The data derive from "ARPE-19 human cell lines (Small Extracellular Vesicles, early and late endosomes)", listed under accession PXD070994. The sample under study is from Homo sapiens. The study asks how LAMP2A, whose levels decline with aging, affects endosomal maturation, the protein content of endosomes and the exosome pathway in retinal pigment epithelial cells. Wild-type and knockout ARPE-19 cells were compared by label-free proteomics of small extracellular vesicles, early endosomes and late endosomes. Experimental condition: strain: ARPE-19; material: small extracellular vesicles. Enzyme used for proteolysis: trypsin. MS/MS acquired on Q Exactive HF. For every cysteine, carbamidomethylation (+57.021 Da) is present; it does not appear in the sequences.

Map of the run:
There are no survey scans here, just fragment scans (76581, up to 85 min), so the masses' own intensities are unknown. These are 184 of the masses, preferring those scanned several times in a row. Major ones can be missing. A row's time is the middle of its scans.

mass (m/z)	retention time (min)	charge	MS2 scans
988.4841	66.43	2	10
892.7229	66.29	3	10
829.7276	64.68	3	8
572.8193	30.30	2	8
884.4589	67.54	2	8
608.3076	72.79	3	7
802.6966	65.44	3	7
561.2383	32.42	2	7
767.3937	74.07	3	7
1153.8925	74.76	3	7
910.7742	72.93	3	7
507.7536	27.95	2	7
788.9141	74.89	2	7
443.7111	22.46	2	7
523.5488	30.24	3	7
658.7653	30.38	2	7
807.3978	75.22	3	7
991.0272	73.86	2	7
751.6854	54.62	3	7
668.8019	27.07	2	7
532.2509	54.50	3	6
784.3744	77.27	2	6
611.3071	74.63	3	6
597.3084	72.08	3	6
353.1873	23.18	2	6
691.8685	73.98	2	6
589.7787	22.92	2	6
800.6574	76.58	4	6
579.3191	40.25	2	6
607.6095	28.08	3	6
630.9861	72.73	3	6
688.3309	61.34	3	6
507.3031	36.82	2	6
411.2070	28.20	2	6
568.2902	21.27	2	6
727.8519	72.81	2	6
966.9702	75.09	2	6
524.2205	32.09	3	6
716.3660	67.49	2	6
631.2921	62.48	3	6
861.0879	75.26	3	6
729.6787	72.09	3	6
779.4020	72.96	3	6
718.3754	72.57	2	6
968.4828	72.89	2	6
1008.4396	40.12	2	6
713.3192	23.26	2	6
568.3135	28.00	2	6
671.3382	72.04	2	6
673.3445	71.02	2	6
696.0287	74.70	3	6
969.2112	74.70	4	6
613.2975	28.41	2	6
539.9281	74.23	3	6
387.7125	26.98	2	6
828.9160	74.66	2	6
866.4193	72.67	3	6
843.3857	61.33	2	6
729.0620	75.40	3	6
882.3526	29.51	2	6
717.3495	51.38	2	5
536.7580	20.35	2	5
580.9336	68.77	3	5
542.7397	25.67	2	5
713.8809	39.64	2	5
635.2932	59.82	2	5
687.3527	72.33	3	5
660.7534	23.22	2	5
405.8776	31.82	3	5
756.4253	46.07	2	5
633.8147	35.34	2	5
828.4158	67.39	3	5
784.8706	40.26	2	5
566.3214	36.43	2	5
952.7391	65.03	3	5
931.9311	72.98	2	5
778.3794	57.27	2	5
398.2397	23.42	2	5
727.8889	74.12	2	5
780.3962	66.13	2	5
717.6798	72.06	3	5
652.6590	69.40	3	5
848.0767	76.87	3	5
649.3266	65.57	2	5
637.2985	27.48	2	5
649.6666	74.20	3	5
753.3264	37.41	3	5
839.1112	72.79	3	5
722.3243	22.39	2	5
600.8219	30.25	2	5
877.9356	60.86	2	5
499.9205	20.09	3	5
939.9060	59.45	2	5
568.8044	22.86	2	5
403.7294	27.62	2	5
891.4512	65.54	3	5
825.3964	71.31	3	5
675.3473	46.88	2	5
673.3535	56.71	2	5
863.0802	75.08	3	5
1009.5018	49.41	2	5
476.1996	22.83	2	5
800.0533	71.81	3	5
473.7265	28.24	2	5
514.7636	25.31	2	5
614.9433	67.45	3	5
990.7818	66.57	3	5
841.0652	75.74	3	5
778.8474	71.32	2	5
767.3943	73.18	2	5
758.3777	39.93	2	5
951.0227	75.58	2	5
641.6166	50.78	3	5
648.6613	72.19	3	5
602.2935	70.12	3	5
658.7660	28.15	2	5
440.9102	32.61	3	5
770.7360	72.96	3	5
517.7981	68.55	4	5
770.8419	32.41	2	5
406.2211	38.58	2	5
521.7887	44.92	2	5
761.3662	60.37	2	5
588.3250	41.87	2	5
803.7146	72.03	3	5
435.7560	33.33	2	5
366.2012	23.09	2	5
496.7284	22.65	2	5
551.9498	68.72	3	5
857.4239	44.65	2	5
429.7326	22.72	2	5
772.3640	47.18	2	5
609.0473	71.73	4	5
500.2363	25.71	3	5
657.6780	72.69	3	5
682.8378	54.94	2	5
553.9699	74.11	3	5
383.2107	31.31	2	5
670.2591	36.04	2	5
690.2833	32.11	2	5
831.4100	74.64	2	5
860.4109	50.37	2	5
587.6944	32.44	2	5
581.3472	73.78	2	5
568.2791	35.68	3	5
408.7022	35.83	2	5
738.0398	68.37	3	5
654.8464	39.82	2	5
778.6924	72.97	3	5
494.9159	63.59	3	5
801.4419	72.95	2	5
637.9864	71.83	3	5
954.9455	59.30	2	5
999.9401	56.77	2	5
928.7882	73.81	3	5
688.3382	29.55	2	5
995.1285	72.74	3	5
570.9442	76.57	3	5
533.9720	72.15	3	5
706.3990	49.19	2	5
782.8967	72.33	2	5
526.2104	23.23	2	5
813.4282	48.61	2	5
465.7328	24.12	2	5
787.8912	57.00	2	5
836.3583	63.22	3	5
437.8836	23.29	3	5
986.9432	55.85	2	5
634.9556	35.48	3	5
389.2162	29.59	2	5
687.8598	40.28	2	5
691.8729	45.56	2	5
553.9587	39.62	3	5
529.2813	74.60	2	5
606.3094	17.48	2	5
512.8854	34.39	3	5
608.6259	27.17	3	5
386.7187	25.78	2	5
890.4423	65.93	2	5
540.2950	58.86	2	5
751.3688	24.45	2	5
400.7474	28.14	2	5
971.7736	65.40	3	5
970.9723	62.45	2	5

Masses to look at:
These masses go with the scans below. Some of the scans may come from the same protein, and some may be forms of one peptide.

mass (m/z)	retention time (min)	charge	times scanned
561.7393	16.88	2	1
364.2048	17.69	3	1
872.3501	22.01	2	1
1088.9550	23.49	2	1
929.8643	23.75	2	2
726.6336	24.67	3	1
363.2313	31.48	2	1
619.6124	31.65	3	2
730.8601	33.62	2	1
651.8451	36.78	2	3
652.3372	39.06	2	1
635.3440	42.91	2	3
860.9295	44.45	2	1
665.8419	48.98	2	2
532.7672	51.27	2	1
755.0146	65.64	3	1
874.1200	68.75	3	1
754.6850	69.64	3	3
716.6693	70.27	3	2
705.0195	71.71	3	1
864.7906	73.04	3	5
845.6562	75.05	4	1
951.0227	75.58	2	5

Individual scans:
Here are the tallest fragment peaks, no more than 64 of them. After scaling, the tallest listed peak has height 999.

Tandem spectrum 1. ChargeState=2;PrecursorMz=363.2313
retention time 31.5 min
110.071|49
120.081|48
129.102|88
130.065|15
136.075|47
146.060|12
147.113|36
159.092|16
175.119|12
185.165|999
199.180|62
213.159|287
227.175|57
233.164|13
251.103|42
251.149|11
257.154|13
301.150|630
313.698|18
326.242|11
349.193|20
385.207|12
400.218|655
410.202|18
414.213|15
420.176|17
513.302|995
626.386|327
Marked peaks: 147.113 y1, 301.150 y3, 400.218 y4, 513.302 y5, 257.154 y5²⁺, 626.386 y6, 313.698 y6²⁺, 213.159 b2, 326.242 b3, 129.102 y1-H2O, 185.165 a2, 199.180 internal LL-CO, 227.175 internal LL
Sequence: VLLVD(-h2o)GK
Confidence: good
From: Alpha-2-macroglobulin (A2M, Q7SIH1, Bos taurus), a common contaminant

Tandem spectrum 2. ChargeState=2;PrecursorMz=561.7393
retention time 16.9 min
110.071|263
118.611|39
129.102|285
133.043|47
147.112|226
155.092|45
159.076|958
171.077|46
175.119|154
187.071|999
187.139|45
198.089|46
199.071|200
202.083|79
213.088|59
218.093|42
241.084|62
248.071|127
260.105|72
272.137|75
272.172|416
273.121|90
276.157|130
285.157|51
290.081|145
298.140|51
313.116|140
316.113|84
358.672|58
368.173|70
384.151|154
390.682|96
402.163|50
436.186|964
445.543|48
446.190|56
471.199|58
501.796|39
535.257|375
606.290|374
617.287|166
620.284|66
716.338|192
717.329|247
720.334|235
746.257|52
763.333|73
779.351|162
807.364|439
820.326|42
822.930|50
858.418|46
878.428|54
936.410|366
Marked peaks: 147.112 y1, 276.157 y2, 436.186 y3, 535.257 y4, 606.290 y5, 720.334 y6, 807.364 y7, 936.410 y8, 187.071 b2, 316.113 b3, 129.102 y1-H2O, 159.076 a2, 202.083 internal SN, 260.105 internal VC, 273.121 internal SNA, 285.157 internal NAV, 290.081 internal CE, 402.163 internal ESNA, 133.043 imm C(cam)
Sequence: GEESNAVCEK
Confidence: firm
From: Alpha-2-macroglobulin (A2M, Q7SIH1, Bos taurus), a common contaminant

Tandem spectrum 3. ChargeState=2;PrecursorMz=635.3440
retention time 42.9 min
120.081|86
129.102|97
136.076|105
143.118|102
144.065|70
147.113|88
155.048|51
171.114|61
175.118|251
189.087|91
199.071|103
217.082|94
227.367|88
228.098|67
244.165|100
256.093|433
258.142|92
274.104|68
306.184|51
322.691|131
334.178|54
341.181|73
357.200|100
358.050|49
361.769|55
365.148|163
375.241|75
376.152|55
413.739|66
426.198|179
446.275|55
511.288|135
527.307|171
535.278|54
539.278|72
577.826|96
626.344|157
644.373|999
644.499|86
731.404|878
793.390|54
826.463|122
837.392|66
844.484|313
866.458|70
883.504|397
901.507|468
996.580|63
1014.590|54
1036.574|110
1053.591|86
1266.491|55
Marked peaks: none made
Sequence: unknown

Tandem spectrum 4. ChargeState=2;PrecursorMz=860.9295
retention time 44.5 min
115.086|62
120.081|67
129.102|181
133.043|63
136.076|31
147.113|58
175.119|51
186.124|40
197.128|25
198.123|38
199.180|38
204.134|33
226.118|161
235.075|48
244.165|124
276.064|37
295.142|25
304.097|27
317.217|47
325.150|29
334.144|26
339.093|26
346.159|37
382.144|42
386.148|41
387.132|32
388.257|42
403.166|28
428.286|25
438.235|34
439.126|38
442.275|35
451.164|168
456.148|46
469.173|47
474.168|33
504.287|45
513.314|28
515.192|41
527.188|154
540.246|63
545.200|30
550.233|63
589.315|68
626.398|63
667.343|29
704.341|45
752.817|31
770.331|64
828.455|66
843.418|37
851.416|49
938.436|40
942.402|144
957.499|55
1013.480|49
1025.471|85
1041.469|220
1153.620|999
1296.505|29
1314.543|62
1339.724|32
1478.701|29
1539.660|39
Marked peaks: 175.119 y1, 442.275 y4, 513.314 y5, 626.398 y6, 828.455 y8, 957.499 y9, 1153.620 y11, 1339.724 y13, 382.144 b3, 469.173 b4, 451.164 b4-H2O, 550.233 b5-H2O, 334.144 internal M(ox)SV, 120.081 imm F
Sequence: FSM(ox)SVPVESDIAPVAR
Confidence: firm
From: Alpha-2-macroglobulin (A2M, Q7SIH1, Bos taurus), a common contaminant

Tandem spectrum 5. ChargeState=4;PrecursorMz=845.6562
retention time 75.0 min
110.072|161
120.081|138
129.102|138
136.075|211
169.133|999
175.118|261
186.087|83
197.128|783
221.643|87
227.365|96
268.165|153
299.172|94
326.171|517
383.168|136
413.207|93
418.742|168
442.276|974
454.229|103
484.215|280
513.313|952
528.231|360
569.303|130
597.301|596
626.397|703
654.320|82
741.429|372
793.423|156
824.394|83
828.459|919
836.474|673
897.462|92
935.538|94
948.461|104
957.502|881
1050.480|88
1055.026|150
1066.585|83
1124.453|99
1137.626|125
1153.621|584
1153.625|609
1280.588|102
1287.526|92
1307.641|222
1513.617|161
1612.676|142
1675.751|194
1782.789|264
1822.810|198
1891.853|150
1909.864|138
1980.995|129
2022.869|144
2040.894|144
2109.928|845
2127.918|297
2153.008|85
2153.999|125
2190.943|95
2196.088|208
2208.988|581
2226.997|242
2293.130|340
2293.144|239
Relative to scan 4, this peptide measures about 1658.75 Da heavier. The peaks in common include that scan's y1, y4, y5, y6, y8, y9 and y11. Shifted by that mass: scan 4's b3 to 2040.894 (b19 here), b4 to 2127.918 (b20 here).
Marked peaks: 175.118 y1, 442.276 y4, 221.643 y4²⁺, 513.313 y5, 626.397 y6, 741.429 y7, 828.459 y8, 957.502 y9, 1153.621 y11, 383.168 b4, 484.215 b5, 597.301 b6, 793.423 b8, 1675.751 b16, 1822.810 b17, 1909.864 b18, 2040.894 b19, 2127.918 b20, 2226.997 b21, 1891.853 b18-H2O, 2022.869 b19-H2O, 2109.928 b20-H2O, 2208.988 b21-H2O, 569.303 a6, 169.133 internal PV-CO, 186.087 internal QG, 197.128 internal PV, 268.165 internal APV, 326.171 internal PVE, 413.207 internal PVES, 454.229 internal PVEQ, 528.231 internal PVESD, 110.072 imm H, 120.081 imm F
Sequence: SGTHTLPVEQGDMQGHFSMSVPVESDIAPVAR
Confidence: firm
From: Alpha-2-macroglobulin (A2M, Q7SIH1, Bos taurus), a common contaminant

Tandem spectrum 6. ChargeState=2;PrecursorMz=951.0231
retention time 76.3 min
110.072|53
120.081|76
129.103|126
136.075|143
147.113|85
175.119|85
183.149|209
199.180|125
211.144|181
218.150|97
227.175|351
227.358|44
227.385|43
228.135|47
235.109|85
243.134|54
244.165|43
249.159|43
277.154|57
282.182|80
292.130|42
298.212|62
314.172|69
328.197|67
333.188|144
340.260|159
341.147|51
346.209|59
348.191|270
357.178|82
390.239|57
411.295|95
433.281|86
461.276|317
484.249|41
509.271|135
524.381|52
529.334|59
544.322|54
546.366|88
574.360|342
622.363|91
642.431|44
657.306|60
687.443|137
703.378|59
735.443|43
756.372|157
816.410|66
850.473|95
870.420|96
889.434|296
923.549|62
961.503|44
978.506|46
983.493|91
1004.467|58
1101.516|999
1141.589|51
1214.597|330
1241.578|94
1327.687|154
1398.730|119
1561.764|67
Marked peaks: 175.119 y1, 333.188 y3, 703.378 y7, 889.434 y9, 1004.467 y10, 1101.516 y11, 1214.597 y12, 1327.687 y13, 1398.730 y14, 227.175 b2, 340.260 b3, 574.360 b5, 687.443 b6, 199.180 a2, 546.366 a5, 183.149 internal LP-CO, 211.144 internal LP, 235.109 internal YA, 249.159 internal IY-CO, 277.154 internal IY, 298.212 internal AIL, 348.191 internal IYA, 390.239 internal LIY, 461.276 internal LIYA, 136.075 imm Y
Sequence: LLIYAILPDGEVVGDSAR
Confidence: firm
From: Alpha-2-macroglobulin (A2M, Q7SIH1, Bos taurus), a common contaminant
Likely co-fragmented peptide: NPNAM(ox)LVNLEEPLASTYQDILYQAK, 3+, precursor 951.14. Ions: 147.113 y1, 218.150 y2, 346.209 y3, 509.271 y4, 657.306 b6, 735.443 y6, 756.372 b7, 983.493 b9, 1141.589 y9, 1241.578 b11

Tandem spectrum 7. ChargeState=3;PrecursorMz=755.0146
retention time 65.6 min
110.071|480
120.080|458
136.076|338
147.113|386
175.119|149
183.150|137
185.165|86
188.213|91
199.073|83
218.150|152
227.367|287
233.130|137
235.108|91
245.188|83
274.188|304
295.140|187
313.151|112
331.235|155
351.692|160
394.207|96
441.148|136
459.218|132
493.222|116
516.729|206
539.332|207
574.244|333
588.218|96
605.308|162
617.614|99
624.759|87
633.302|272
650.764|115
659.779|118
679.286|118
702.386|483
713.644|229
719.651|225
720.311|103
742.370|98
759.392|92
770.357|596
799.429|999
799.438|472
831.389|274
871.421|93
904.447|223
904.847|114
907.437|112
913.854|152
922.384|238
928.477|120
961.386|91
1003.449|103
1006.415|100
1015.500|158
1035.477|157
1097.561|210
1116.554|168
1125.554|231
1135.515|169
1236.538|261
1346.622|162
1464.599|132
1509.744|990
Marked peaks: 175.119 y1, 274.188 y2, 702.386 y6, 351.692 y6²⁺, 799.429 y7, 928.477 y8, 1015.500 y9, 1116.554 y10, 1346.622 y12, 633.302 b5, 770.357 b6, 459.218 b7²⁺, 516.729 b8²⁺, 574.244 b9²⁺, 624.759 b10²⁺, 1464.599 b12, 659.779 b11-NH3²⁺, 605.308 a5, 110.071 imm H, 120.080 imm F
Sequence: N(deam)RDFVHFDDTSEPPTETVR
Confidence: good
From: Alpha-2-macroglobulin (A2M, Q7SIH1, Bos taurus), a common contaminant

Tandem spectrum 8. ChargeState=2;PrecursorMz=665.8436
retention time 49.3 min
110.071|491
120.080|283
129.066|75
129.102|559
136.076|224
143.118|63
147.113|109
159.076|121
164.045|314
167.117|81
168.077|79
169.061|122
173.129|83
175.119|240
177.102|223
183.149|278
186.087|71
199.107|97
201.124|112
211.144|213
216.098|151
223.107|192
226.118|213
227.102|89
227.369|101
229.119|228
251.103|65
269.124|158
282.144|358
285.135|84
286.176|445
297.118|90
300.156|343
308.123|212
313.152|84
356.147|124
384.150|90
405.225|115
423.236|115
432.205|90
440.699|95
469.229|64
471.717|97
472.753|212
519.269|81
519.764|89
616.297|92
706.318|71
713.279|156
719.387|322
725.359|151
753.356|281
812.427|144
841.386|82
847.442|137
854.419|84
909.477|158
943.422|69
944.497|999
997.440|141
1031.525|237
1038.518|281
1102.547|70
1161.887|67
Marked peaks: 175.119 y1, 519.269 y4, 719.387 y6, 847.442 y7, 944.497 y8, 472.753 y8²⁺, 1031.525 y9, 1102.547 y10, 229.119 b2, 300.156 b3, 812.427 b8, 282.144 b3-H2O, 201.124 a2, 313.152 internal SPQ
Sequence: (fo)-VTASPQSLCALR
Confidence: tentative
Runners-up: VT(fo)ASPQSLCALR (speculative)
From: Alpha-2-macroglobulin (A2M, Q7SIH1, Bos taurus), a common contaminant

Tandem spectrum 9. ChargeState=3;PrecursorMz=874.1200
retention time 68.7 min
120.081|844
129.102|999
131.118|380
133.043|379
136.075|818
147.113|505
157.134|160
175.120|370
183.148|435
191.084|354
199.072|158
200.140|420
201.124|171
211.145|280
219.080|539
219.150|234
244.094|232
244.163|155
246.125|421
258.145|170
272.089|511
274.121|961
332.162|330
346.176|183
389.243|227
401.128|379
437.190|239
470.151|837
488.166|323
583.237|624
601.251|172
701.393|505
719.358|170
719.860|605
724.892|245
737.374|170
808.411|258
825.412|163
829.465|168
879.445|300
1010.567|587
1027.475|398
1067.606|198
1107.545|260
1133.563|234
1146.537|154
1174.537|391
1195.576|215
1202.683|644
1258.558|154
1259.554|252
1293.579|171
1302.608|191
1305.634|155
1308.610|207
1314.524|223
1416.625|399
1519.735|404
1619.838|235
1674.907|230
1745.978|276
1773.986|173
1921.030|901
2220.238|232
Marked peaks: 147.113 y1, 701.393 y6, 829.465 y7, 1202.683 y10, 1674.907 y14, 1773.986 y15, 1921.030 y16, 1010.567 y17²⁺, 2220.238 y19, 272.089 b2, 401.128 b3, 488.166 b4, 601.251 b5, 129.102 y1-H2O, 470.151 b4-H2O, 583.237 b5-H2O, 244.094 a2, 120.081 imm F, 136.075 imm Y
Sequence: (fo)-NEESLVFVQTDKPIYKPEQTVK
Confidence: good
From: Alpha-2-macroglobulin (A2M, Q7SIH1, Bos taurus), a common contaminant

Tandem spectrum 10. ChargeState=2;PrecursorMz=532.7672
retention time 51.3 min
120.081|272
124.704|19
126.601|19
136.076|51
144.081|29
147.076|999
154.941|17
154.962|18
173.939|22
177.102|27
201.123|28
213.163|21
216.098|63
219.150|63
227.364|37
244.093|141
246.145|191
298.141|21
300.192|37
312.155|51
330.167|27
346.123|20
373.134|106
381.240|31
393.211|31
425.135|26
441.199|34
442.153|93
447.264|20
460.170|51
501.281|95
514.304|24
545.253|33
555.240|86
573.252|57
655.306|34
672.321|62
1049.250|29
Marked peaks: 147.076 y1, 246.145 y2, 393.211 y3, 244.093 b2, 373.134 b3, 460.170 b4, 573.252 b5, 672.321 b6, 442.153 b4-H2O, 555.240 b5-H2O, 216.098 a2, 545.253 a5, 201.123 internal SL, 300.192 internal SLV, 312.155 internal ESL-H2O, 330.167 internal ESL, 346.123 internal EES, 120.081 imm F
Sequence: NEESLVFVQ
Confidence: firm
From: Alpha-2-macroglobulin (A2M, Q7SIH1, Bos taurus), a common contaminant

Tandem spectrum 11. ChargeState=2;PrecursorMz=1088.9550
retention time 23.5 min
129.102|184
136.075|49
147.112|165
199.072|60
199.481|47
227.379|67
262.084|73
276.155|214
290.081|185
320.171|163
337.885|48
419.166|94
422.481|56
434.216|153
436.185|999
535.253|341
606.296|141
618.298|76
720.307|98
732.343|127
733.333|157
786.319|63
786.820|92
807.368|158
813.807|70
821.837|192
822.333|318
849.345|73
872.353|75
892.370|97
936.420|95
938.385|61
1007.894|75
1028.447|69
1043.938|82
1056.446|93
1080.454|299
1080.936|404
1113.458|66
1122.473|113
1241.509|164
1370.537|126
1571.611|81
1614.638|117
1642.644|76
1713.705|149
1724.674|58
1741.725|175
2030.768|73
Compared with scan 2, this peptide measures about 1054.43 Da heavier. Shared peaks include that scan's y1, y2, y3, y4, y5, y7 and y8. Shifted by that mass: scan 2's b2 to 1241.509 (b10 here), b3 to 1370.537 (b11 here).
Marked peaks: 147.112 y1, 276.155 y2, 436.185 y3, 535.253 y4, 606.296 y5, 807.368 y7, 936.420 y8, 1122.473 y10, 872.353 y15²⁺, 320.171 b2, 434.216 b3, 618.298 b5, 732.343 b6, 892.370 b7, 1241.509 b10, 1370.537 b11, 1571.611 b13, 786.319 b13²⁺, 1642.644 b14, 821.837 b14²⁺, 1741.725 b15, 2030.768 b17, 129.102 y1-H2O, 419.166 y3-NH3, 1724.674 b15-NH3, 1080.454 parent-NH3²⁺, 262.084 internal CE-CO, 290.081 internal CE, 136.075 imm Y, 786.820 b13²⁺ M+1, 822.333 b14²⁺ M+1
Sequence: YRNPSNCYGEESNAVCEK
Confidence: firm
From: Alpha-2-macroglobulin (A2M, Q7SIH1, Bos taurus), a common contaminant

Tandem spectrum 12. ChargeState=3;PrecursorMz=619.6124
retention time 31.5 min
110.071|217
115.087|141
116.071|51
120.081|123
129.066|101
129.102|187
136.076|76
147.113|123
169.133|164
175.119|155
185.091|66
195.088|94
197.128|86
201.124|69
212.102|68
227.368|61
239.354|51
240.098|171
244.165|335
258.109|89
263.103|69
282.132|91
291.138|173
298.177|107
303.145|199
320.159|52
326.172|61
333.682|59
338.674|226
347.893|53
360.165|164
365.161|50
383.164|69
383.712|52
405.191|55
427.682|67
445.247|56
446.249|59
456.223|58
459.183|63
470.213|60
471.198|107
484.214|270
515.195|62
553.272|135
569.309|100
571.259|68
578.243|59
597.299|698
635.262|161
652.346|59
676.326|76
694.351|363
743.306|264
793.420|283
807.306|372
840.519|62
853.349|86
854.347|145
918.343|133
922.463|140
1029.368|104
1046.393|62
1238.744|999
Relative to scan 5, this peptide measures about 1522.78 Da lighter. The peaks in common include that scan's b4, b5, b6 and b8.
Marked peaks: 303.145 y2, 360.165 y3, 635.262 y5, 807.306 y7, 383.164 b4, 484.214 b5, 597.299 b6, 694.351 b7, 793.420 b8, 922.463 b9, 470.213 y4-H2O, 471.198 y4-NH3, 571.259 y5-CH4SO, 743.306 y7-CH4SO, 918.343 y8-NH3, 459.183 y8-H2O²⁺, 1046.393 y9-H2O, 365.161 b4-H2O, 338.674 b7-H2O²⁺, 456.223 a5, 169.133 internal PV-CO, 195.088 internal GH, 197.128 internal PV, 240.098 internal EQ-H2O, 258.109 internal EQ, 326.172 internal PVE, 110.071 imm H, 120.081 imm F
Sequence: SGTHTLPVEQGDM(ox)QGHF
Confidence: firm
From: Alpha-2-macroglobulin (A2M, Q7SIH1, Bos taurus), a common contaminant

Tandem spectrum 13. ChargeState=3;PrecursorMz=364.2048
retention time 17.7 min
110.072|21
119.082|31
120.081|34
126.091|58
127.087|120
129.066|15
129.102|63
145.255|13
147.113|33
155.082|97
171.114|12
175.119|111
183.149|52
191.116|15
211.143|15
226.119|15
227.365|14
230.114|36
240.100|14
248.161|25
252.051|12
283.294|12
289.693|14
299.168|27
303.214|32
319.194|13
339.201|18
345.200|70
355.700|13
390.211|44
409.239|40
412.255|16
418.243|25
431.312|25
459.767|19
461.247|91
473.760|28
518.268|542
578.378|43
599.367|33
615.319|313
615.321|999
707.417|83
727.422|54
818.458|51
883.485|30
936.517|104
Marked peaks: 175.119 y1, 303.214 y2, 431.312 y3, 578.378 y4, 289.693 y4²⁺, 707.417 y5, 418.243 y6²⁺, 345.200 y8³⁺, 155.082 b2, 818.458 y6-NH3, 409.239 y6-H2O²⁺, 127.087 a2, 120.081 imm F
Sequence: GPTQEFKKR
Confidence: firm
From: Alpha-2-macroglobulin (A2M, Q7SIH1, Bos taurus), a common contaminant
Likely co-fragmented peptide: IPGATNR, 2+, precursor 364.71. Ions: 211.143 b2, 339.201 b4, 390.211 y3, 461.247 y4, 518.268 y5, 615.321 y6

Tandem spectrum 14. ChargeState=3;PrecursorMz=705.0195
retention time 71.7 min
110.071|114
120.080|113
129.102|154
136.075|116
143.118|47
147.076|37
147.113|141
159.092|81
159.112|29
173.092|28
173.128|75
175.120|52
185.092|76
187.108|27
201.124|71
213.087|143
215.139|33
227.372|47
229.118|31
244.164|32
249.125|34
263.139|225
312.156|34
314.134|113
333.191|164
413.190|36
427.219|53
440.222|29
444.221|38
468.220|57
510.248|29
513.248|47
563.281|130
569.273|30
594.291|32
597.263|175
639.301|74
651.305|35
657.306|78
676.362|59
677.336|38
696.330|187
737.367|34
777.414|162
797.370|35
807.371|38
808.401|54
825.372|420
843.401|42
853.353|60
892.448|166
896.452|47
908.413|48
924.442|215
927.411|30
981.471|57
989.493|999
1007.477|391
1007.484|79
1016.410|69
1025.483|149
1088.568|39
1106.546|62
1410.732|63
Marked peaks: 147.113 y1, 333.191 y2, 563.281 y4, 676.362 y5, 777.414 y6, 892.448 y7, 989.493 y8, 1088.568 y9, 468.220 b5, 597.263 b6, 696.330 b7, 825.372 b8, 413.190 b8²⁺, 924.442 b9, 1025.483 b10, 513.248 b10²⁺, 129.102 y1-H2O, 444.221 y3-H2O, 1007.477 b10-H2O, 1106.546 b11-H2O, 147.076 a2, 440.222 a5, 896.452 a9, 173.128 internal VT-CO, 185.092 internal PD-CO, 201.124 internal VT, 213.087 internal PD, 215.139 internal TI, 229.118 internal EV, 312.156 internal VPD, 314.134 internal PDT, 427.219 internal PDTI, 657.306 internal PDTITE, 110.071 imm H, 159.092 imm W
Sequence: SSGVHEVEVTVPDTITEWK
Confidence: firm
From: Alpha-2-macroglobulin (A2M, Q7SIH1, Bos taurus), a common contaminant

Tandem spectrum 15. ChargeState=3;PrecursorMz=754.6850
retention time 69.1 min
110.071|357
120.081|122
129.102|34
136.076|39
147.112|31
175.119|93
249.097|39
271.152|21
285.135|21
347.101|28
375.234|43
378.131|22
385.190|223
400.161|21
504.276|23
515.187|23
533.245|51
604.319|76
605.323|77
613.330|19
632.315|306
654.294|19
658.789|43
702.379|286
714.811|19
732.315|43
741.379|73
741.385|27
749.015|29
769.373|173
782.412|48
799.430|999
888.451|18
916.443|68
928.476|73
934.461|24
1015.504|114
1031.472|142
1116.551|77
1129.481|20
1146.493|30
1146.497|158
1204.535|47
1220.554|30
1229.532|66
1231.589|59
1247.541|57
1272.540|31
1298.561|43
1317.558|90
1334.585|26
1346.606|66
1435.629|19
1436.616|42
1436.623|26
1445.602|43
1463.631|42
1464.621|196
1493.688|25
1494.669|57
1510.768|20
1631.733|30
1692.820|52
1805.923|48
Relative to scan 7, the neutral mass is about 0.99 Da lighter. Recurring here: that scan's y1, y6, y7, y8, y9, y10 and y12. Moved by the same mass: that scan's b5 to 632.315, b6 to 769.373, b12 to 1463.631.
Marked peaks: 175.119 y1, 375.234 y3, 504.276 y4, 605.323 y5, 702.379 y6, 799.430 y7, 928.476 y8, 1015.504 y9, 1116.551 y10, 1231.589 y11, 1346.606 y12, 1493.688 y13, 271.152 b2, 533.245 b4, 632.315 b5, 769.373 b6, 385.190 b6²⁺, 916.443 b7, 1031.472 b8, 1146.497 b9, 1247.541 b10, 1334.585 b11, 1463.631 b12, 732.315 b12²⁺, 782.412 y7-NH3, 1229.532 b10-H2O, 1317.558 b11-NH3, 658.789 b11-H2O²⁺, 1445.602 b12-H2O, 604.319 a5, 741.379 a6, 888.451 a7, 1435.629 a12, 749.015 parent-NH3³⁺, 285.135 internal HF, 378.131 internal FDD, 400.161 internal HFD, 515.187 internal HFDD, 110.071 imm H, 120.081 imm F, 1436.623 a12 M+1
Sequence: NRDFVHFDDTSEPPTETVR
Confidence: firm
From: Alpha-2-macroglobulin (A2M, Q7SIH1, Bos taurus), a common contaminant

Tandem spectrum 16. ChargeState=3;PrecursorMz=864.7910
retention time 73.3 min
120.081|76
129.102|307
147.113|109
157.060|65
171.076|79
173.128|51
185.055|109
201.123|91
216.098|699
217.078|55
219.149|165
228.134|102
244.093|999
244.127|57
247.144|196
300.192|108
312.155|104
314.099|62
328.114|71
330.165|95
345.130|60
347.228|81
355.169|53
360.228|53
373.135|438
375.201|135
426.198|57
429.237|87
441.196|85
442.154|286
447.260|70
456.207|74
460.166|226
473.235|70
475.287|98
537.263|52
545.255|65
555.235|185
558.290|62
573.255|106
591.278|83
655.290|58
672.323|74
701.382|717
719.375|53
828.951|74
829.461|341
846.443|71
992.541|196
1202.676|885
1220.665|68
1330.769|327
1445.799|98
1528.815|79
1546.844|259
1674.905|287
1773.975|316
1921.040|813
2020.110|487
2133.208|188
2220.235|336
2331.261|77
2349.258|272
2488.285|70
Against scan 9, the neutral mass is about 27.99 Da lighter. Shared peaks include scan 9's y1, y6, y10, y14, y15, y16 and y19. Shifted by that mass: scan 9's b3 to 373.135, b5 to 573.255.
Marked peaks: 147.113 y1, 347.228 y3, 475.287 y4, 701.382 y6, 992.541 y8, 1202.676 y10, 1330.769 y11, 1445.799 y12, 1546.844 y13, 1674.905 y14, 1773.975 y15, 1921.040 y16, 2020.110 y17, 2133.208 y18, 2220.235 y19, 2349.258 y20, 244.093 b2, 373.135 b3, 460.166 b4, 573.255 b5, 672.323 b6, 129.102 y1-H2O, 828.951 y14-H2O²⁺, 2331.261 y20-H2O, 442.154 b4-H2O, 555.235 b5-H2O, 655.290 b6-NH3, 216.098 a2, 545.255 a5, 173.128 internal SL-CO, 201.123 internal SL, 219.149 internal VF-CO, 228.134 internal VQ, 244.127 internal DK, 247.144 internal VF, 300.192 internal SLV, 312.155 internal ESL-H2O, 330.165 internal ESL, 360.228 internal LVF, 375.201 internal FVQ, 429.237 internal ESLV, 447.260 internal SLVF, 456.207 internal PEQT, 473.235 internal QTDK, 120.081 imm F
Sequence: NEESLVFVQTDKPIYKPEQTVK
Confidence: firm
From: Alpha-2-macroglobulin (A2M, Q7SIH1, Bos taurus), a common contaminant

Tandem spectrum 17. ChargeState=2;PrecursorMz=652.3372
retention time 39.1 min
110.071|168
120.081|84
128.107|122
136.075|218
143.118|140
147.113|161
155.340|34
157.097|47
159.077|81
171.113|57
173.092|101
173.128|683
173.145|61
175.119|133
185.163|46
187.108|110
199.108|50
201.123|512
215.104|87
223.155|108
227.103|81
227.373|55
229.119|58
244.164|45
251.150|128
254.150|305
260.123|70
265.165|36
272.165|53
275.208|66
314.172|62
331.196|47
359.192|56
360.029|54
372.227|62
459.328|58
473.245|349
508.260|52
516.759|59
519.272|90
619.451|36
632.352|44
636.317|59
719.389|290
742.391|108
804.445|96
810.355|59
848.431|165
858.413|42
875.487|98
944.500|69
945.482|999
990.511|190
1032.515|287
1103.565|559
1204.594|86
Marked peaks: 175.119 y1, 519.272 y4, 632.352 y5, 719.389 y6, 848.431 y7, 945.482 y8, 473.245 y8²⁺, 1032.515 y9, 516.759 y9²⁺, 1103.565 y10, 1204.594 y11, 201.123 b2, 272.165 b3, 359.192 b4, 254.150 b3-H2O, 173.128 a2, 244.164 a3, 331.196 a4, 159.077 internal AS, 173.092 internal TA, 199.108 internal PQ(deam)-CO, 227.103 internal PQ(deam), 260.123 internal TAS
Sequence: VTASPQ(deam)SLCALR
Confidence: firm
From: Alpha-2-macroglobulin (A2M, Q7SIH1, Bos taurus), a common contaminant

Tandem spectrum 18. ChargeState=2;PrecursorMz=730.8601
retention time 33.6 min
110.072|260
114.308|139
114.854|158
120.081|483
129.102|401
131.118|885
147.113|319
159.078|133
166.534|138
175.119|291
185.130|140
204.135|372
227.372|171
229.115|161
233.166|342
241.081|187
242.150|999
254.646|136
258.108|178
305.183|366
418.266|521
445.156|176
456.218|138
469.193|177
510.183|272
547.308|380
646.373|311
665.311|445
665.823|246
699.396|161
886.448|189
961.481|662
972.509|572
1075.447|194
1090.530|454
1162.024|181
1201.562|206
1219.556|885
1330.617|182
Marked peaks: 147.113 y1, 204.135 y2, 305.183 y3, 418.266 y4, 547.308 y5, 646.373 y6, 961.481 y9, 1090.530 y10, 1219.556 y11, 242.150 b2, 129.102 y1-H2O, 886.448 y8-H2O, 1201.562 y11-H2O, 1330.617 y12-NH3, 665.311 y12-H2O²⁺, 159.078 internal TG, 258.108 internal QE, 445.156 internal EEGT(fo)
Sequence: IQEEGT(fo)EVELTGK
Confidence: good
From: Alpha-2-macroglobulin (A2M, Q7SIH1, Bos taurus), a common contaminant

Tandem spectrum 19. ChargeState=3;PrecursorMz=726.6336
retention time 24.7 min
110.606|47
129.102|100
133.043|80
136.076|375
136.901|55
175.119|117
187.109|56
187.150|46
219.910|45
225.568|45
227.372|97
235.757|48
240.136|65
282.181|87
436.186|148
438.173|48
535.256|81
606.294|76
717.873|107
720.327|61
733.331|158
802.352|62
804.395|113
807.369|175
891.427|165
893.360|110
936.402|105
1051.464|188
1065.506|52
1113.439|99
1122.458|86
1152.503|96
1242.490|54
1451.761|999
Against scan 11, this peptide measures about 0.98 Da heavier. Recurring here: that scan's y3, y4, y5, y7, y8 and y10. Shifted by that mass: that scan's b6 to 733.331, b7 to 893.360, b10 to 1242.490.
Marked peaks: 436.186 y3, 535.256 y4, 606.294 y5, 720.327 y6, 807.369 y7, 936.402 y8, 1122.458 y10, 733.331 b6, 893.360 b7, 1113.439 b9, 1242.490 b10, 129.102 y1-H2O, 438.173 b7-H2O²⁺, 133.043 imm C(cam), 136.076 imm Y
Sequence: YRNPSN(deam)CYGEESNAVCEK
Confidence: tentative
Runners-up: YRN(deam)PSNCYGEESNAVCEK (speculative)
From: Alpha-2-macroglobulin (A2M, Q7SIH1, Bos taurus), a common contaminant

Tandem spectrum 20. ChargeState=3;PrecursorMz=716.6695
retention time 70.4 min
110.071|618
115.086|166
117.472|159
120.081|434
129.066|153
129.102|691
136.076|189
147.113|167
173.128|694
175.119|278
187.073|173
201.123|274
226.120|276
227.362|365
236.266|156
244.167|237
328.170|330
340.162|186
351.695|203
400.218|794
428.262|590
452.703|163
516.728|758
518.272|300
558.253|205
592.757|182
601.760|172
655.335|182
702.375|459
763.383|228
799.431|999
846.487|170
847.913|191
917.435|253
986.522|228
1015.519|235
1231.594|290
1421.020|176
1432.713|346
Against scan 15, the neutral mass is about 114.05 Da lighter. The peaks in common include that scan's y1, y6, y7, y9 and y11. Moved by the same mass, divided by the ion's charge: that scan's b5 to 518.272 (b4 here), b6 to 655.335 (b5 here), b6²⁺ to 328.170 (b5²⁺ here), b8 to 917.435 (b7 here).
Marked peaks: 175.119 y1, 702.375 y6, 351.695 y6²⁺, 799.431 y7, 400.218 y7²⁺, 1015.519 y9, 1231.594 y11, 518.272 b4, 655.335 b5, 328.170 b5²⁺, 917.435 b7, 516.728 b8²⁺, 558.253 b9-H2O²⁺, 601.760 b10-H2O²⁺, 173.128 internal TV-CO, 201.123 internal TV, 110.071 imm H, 120.081 imm F
Sequence: RDFVHFDDTSEPPTETVR
Confidence: good
From: Alpha-2-macroglobulin (A2M, Q7SIH1, Bos taurus), a common contaminant

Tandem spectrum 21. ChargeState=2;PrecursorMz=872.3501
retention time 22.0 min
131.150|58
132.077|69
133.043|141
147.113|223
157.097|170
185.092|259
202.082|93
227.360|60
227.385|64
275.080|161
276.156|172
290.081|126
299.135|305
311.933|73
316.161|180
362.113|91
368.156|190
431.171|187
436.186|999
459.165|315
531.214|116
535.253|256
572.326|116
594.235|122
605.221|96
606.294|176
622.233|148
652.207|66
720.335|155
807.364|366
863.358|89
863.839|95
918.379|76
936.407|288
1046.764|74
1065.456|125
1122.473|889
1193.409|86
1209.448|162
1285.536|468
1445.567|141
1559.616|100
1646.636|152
Relative to scan 11, the neutral mass is about 433.21 Da lighter. Shared peaks include scan 11's y1, y2, y3, y4, y5, y7, y8 and y10. Shifted by that mass: scan 11's b5 to 185.092 (b2 here), b6 to 299.135 (b3 here), b7 to 459.165 (b4 here), b14 to 1209.448 (b11 here).
Marked peaks: 147.113 y1, 276.156 y2, 436.186 y3, 535.253 y4, 606.294 y5, 720.335 y6, 807.364 y7, 936.407 y8, 1065.456 y9, 1122.473 y10, 1285.536 y11, 1445.567 y12, 1559.616 y13, 1646.636 y14, 185.092 b2, 299.135 b3, 459.165 b4, 622.233 b5, 1209.448 b11, 157.097 a2, 431.171 a4, 594.235 a5, 863.839 parent-NH3²⁺, 202.082 internal SN, 275.080 internal NC, 290.081 internal CE, 362.113 internal SNC, 133.043 imm C(cam)
Sequence: PSNCYGEESNAVCEK
Confidence: firm
From: Alpha-2-macroglobulin (A2M, Q7SIH1, Bos taurus), a common contaminant

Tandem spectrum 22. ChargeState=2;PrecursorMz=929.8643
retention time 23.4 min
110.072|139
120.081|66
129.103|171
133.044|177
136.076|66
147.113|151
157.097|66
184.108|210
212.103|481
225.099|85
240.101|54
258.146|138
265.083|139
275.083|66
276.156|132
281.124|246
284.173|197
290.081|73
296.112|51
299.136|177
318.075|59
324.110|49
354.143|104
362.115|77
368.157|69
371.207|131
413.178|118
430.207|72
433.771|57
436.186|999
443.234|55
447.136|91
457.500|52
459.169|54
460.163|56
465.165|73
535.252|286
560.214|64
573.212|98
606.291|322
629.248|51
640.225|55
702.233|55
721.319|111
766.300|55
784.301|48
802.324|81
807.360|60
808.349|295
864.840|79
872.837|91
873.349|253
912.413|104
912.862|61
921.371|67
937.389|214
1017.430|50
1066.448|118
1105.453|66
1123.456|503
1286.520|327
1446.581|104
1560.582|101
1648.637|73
Against scan 21, the neutral mass is about 115.03 Da heavier. Shared peaks include scan 21's y1, y2, y3, y4 and y5. Shifted by that mass: that scan's y12 to 1560.582 (y13 here).
Marked peaks: 147.113 y1, 276.156 y2, 436.186 y3, 535.252 y4, 606.291 y5, 721.319 y6, 808.349 y7, 937.389 y8, 1066.448 y9, 1123.456 y10, 1286.520 y11, 1560.582 y13, 872.837 y15²⁺, 212.103 b2, 299.136 b3, 413.178 b4, 573.212 b5, 129.103 y1-H2O, 258.146 y2-H2O, 1105.453 y10-H2O, 281.124 b3-H2O, 184.108 a2, 275.083 internal NC, 290.081 internal CE, 362.115 internal SNC, 459.169 internal PSNC, 133.044 imm C(cam), 136.076 imm Y
Sequence: NPSNCYGEESN(deam)AVCEK
Confidence: firm
From: Alpha-2-macroglobulin (A2M, Q7SIH1, Bos taurus), a common contaminant

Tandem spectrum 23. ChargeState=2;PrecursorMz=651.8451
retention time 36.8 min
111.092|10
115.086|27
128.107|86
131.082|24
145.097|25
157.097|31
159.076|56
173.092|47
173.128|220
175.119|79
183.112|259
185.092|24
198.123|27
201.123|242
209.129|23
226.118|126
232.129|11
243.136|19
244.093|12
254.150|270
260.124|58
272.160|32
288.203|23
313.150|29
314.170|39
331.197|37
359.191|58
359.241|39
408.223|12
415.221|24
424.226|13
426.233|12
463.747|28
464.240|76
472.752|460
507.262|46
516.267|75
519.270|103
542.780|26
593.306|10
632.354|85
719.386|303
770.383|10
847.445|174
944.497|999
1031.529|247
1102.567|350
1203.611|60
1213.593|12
Relative to scan 17, the neutral mass is about 0.98 Da lighter. The peaks in common include scan 17's b2, b3, b4, y1, y4, y5 and y6. Moved by the same mass, divided by the ion's charge: that scan's y7 to 847.445, y8 to 944.497, y8²⁺ to 472.752, y9 to 1031.529, y9²⁺ to 516.267.
Marked peaks: 175.119 y1, 288.203 y2, 359.241 y3, 519.270 y4, 632.354 y5, 719.386 y6, 847.445 y7, 424.226 y7²⁺, 944.497 y8, 472.752 y8²⁺, 1031.529 y9, 516.267 y9²⁺, 1102.567 y10, 1203.611 y11, 201.123 b2, 272.160 b3, 359.191 b4, 415.221 y7-H2O²⁺, 463.747 y8-H2O²⁺, 464.240 y8-NH3²⁺, 507.262 y9-H2O²⁺, 542.780 y10-H2O²⁺, 593.306 y11-H2O²⁺, 183.112 b2-H2O, 254.150 b3-H2O, 173.128 a2, 331.197 a4, 131.082 internal AS-CO, 145.097 internal TA-CO, 157.097 internal SP-CO, 159.076 internal AS, 173.092 internal TA, 185.092 internal SP, 198.123 internal PQ-CO, 226.118 internal PQ, 260.124 internal TAS, 313.150 internal SPQ, 426.233 internal PQSL
Sequence: VTASPQSLCALR
Confidence: firm
From: Alpha-2-macroglobulin (A2M, Q7SIH1, Bos taurus), a common contaminant

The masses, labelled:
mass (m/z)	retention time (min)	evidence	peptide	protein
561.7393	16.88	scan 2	GEESNAVCEK	A2M of Bos taurus, a contaminant
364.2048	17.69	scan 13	GPTQEFKKR	A2M of Bos taurus, a contaminant
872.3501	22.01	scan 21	PSNCYGEESNAVCEK	A2M of Bos taurus, a contaminant
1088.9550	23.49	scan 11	YRNPSNCYGEESNAVCEK	A2M of Bos taurus, a contaminant
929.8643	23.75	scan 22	NPSNCYGEESN(deam)AVCEK	A2M of Bos taurus, a contaminant
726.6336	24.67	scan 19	YRNPSN(deam)CYGEESNAVCEK (site uncertain)	A2M of Bos taurus, a contaminant
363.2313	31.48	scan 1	VLLVD(-h2o)GK	A2M of Bos taurus, a contaminant
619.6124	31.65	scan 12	SGTHTLPVEQGDM(ox)QGHF	A2M of Bos taurus, a contaminant
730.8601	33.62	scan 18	IQEEGT(fo)EVELTGK	A2M of Bos taurus, a contaminant
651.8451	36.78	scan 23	VTASPQSLCALR	A2M of Bos taurus, a contaminant
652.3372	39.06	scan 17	VTASPQ(deam)SLCALR	A2M of Bos taurus, a contaminant
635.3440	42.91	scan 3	unlabelled	-
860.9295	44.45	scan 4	FSM(ox)SVPVESDIAPVAR	A2M of Bos taurus, a contaminant
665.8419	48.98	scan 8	(fo)-VTASPQSLCALR (site uncertain)	A2M of Bos taurus, a contaminant
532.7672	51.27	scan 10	NEESLVFVQ	A2M of Bos taurus, a contaminant
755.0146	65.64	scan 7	N(deam)RDFVHFDDTSEPPTETVR	A2M of Bos taurus, a contaminant
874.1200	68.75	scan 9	(fo)-NEESLVFVQTDKPIYKPEQTVK	A2M of Bos taurus, a contaminant
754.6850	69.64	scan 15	NRDFVHFDDTSEPPTETVR	A2M of Bos taurus, a contaminant
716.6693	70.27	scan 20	RDFVHFDDTSEPPTETVR	A2M of Bos taurus, a contaminant
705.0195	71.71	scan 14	SSGVHEVEVTVPDTITEWK	A2M of Bos taurus, a contaminant
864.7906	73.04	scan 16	NEESLVFVQTDKPIYKPEQTVK	A2M of Bos taurus, a contaminant
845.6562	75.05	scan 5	SGTHTLPVEQGDMQGHFSMSVPVESDIAPVAR	A2M of Bos taurus, a contaminant
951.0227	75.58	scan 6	LLIYAILPDGEVVGDSAR	A2M of Bos taurus, a contaminant

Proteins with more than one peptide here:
- Scans 1, 2, 4, 5, 6, 7, 8, 9, 10, 11, 12, 13, 14, 15, 16, 17, 18, 19, 20, 21, 22 and 23: 17 peptides of Alpha-2-macroglobulin (A2M, Q7SIH1, Bos taurus), a common contaminant. These scans cover residues 109-117, 124-145, 272-289, 326-338, 369-375, 508-557, 587-598, 716-734 and 750-768 of its 1510 residues.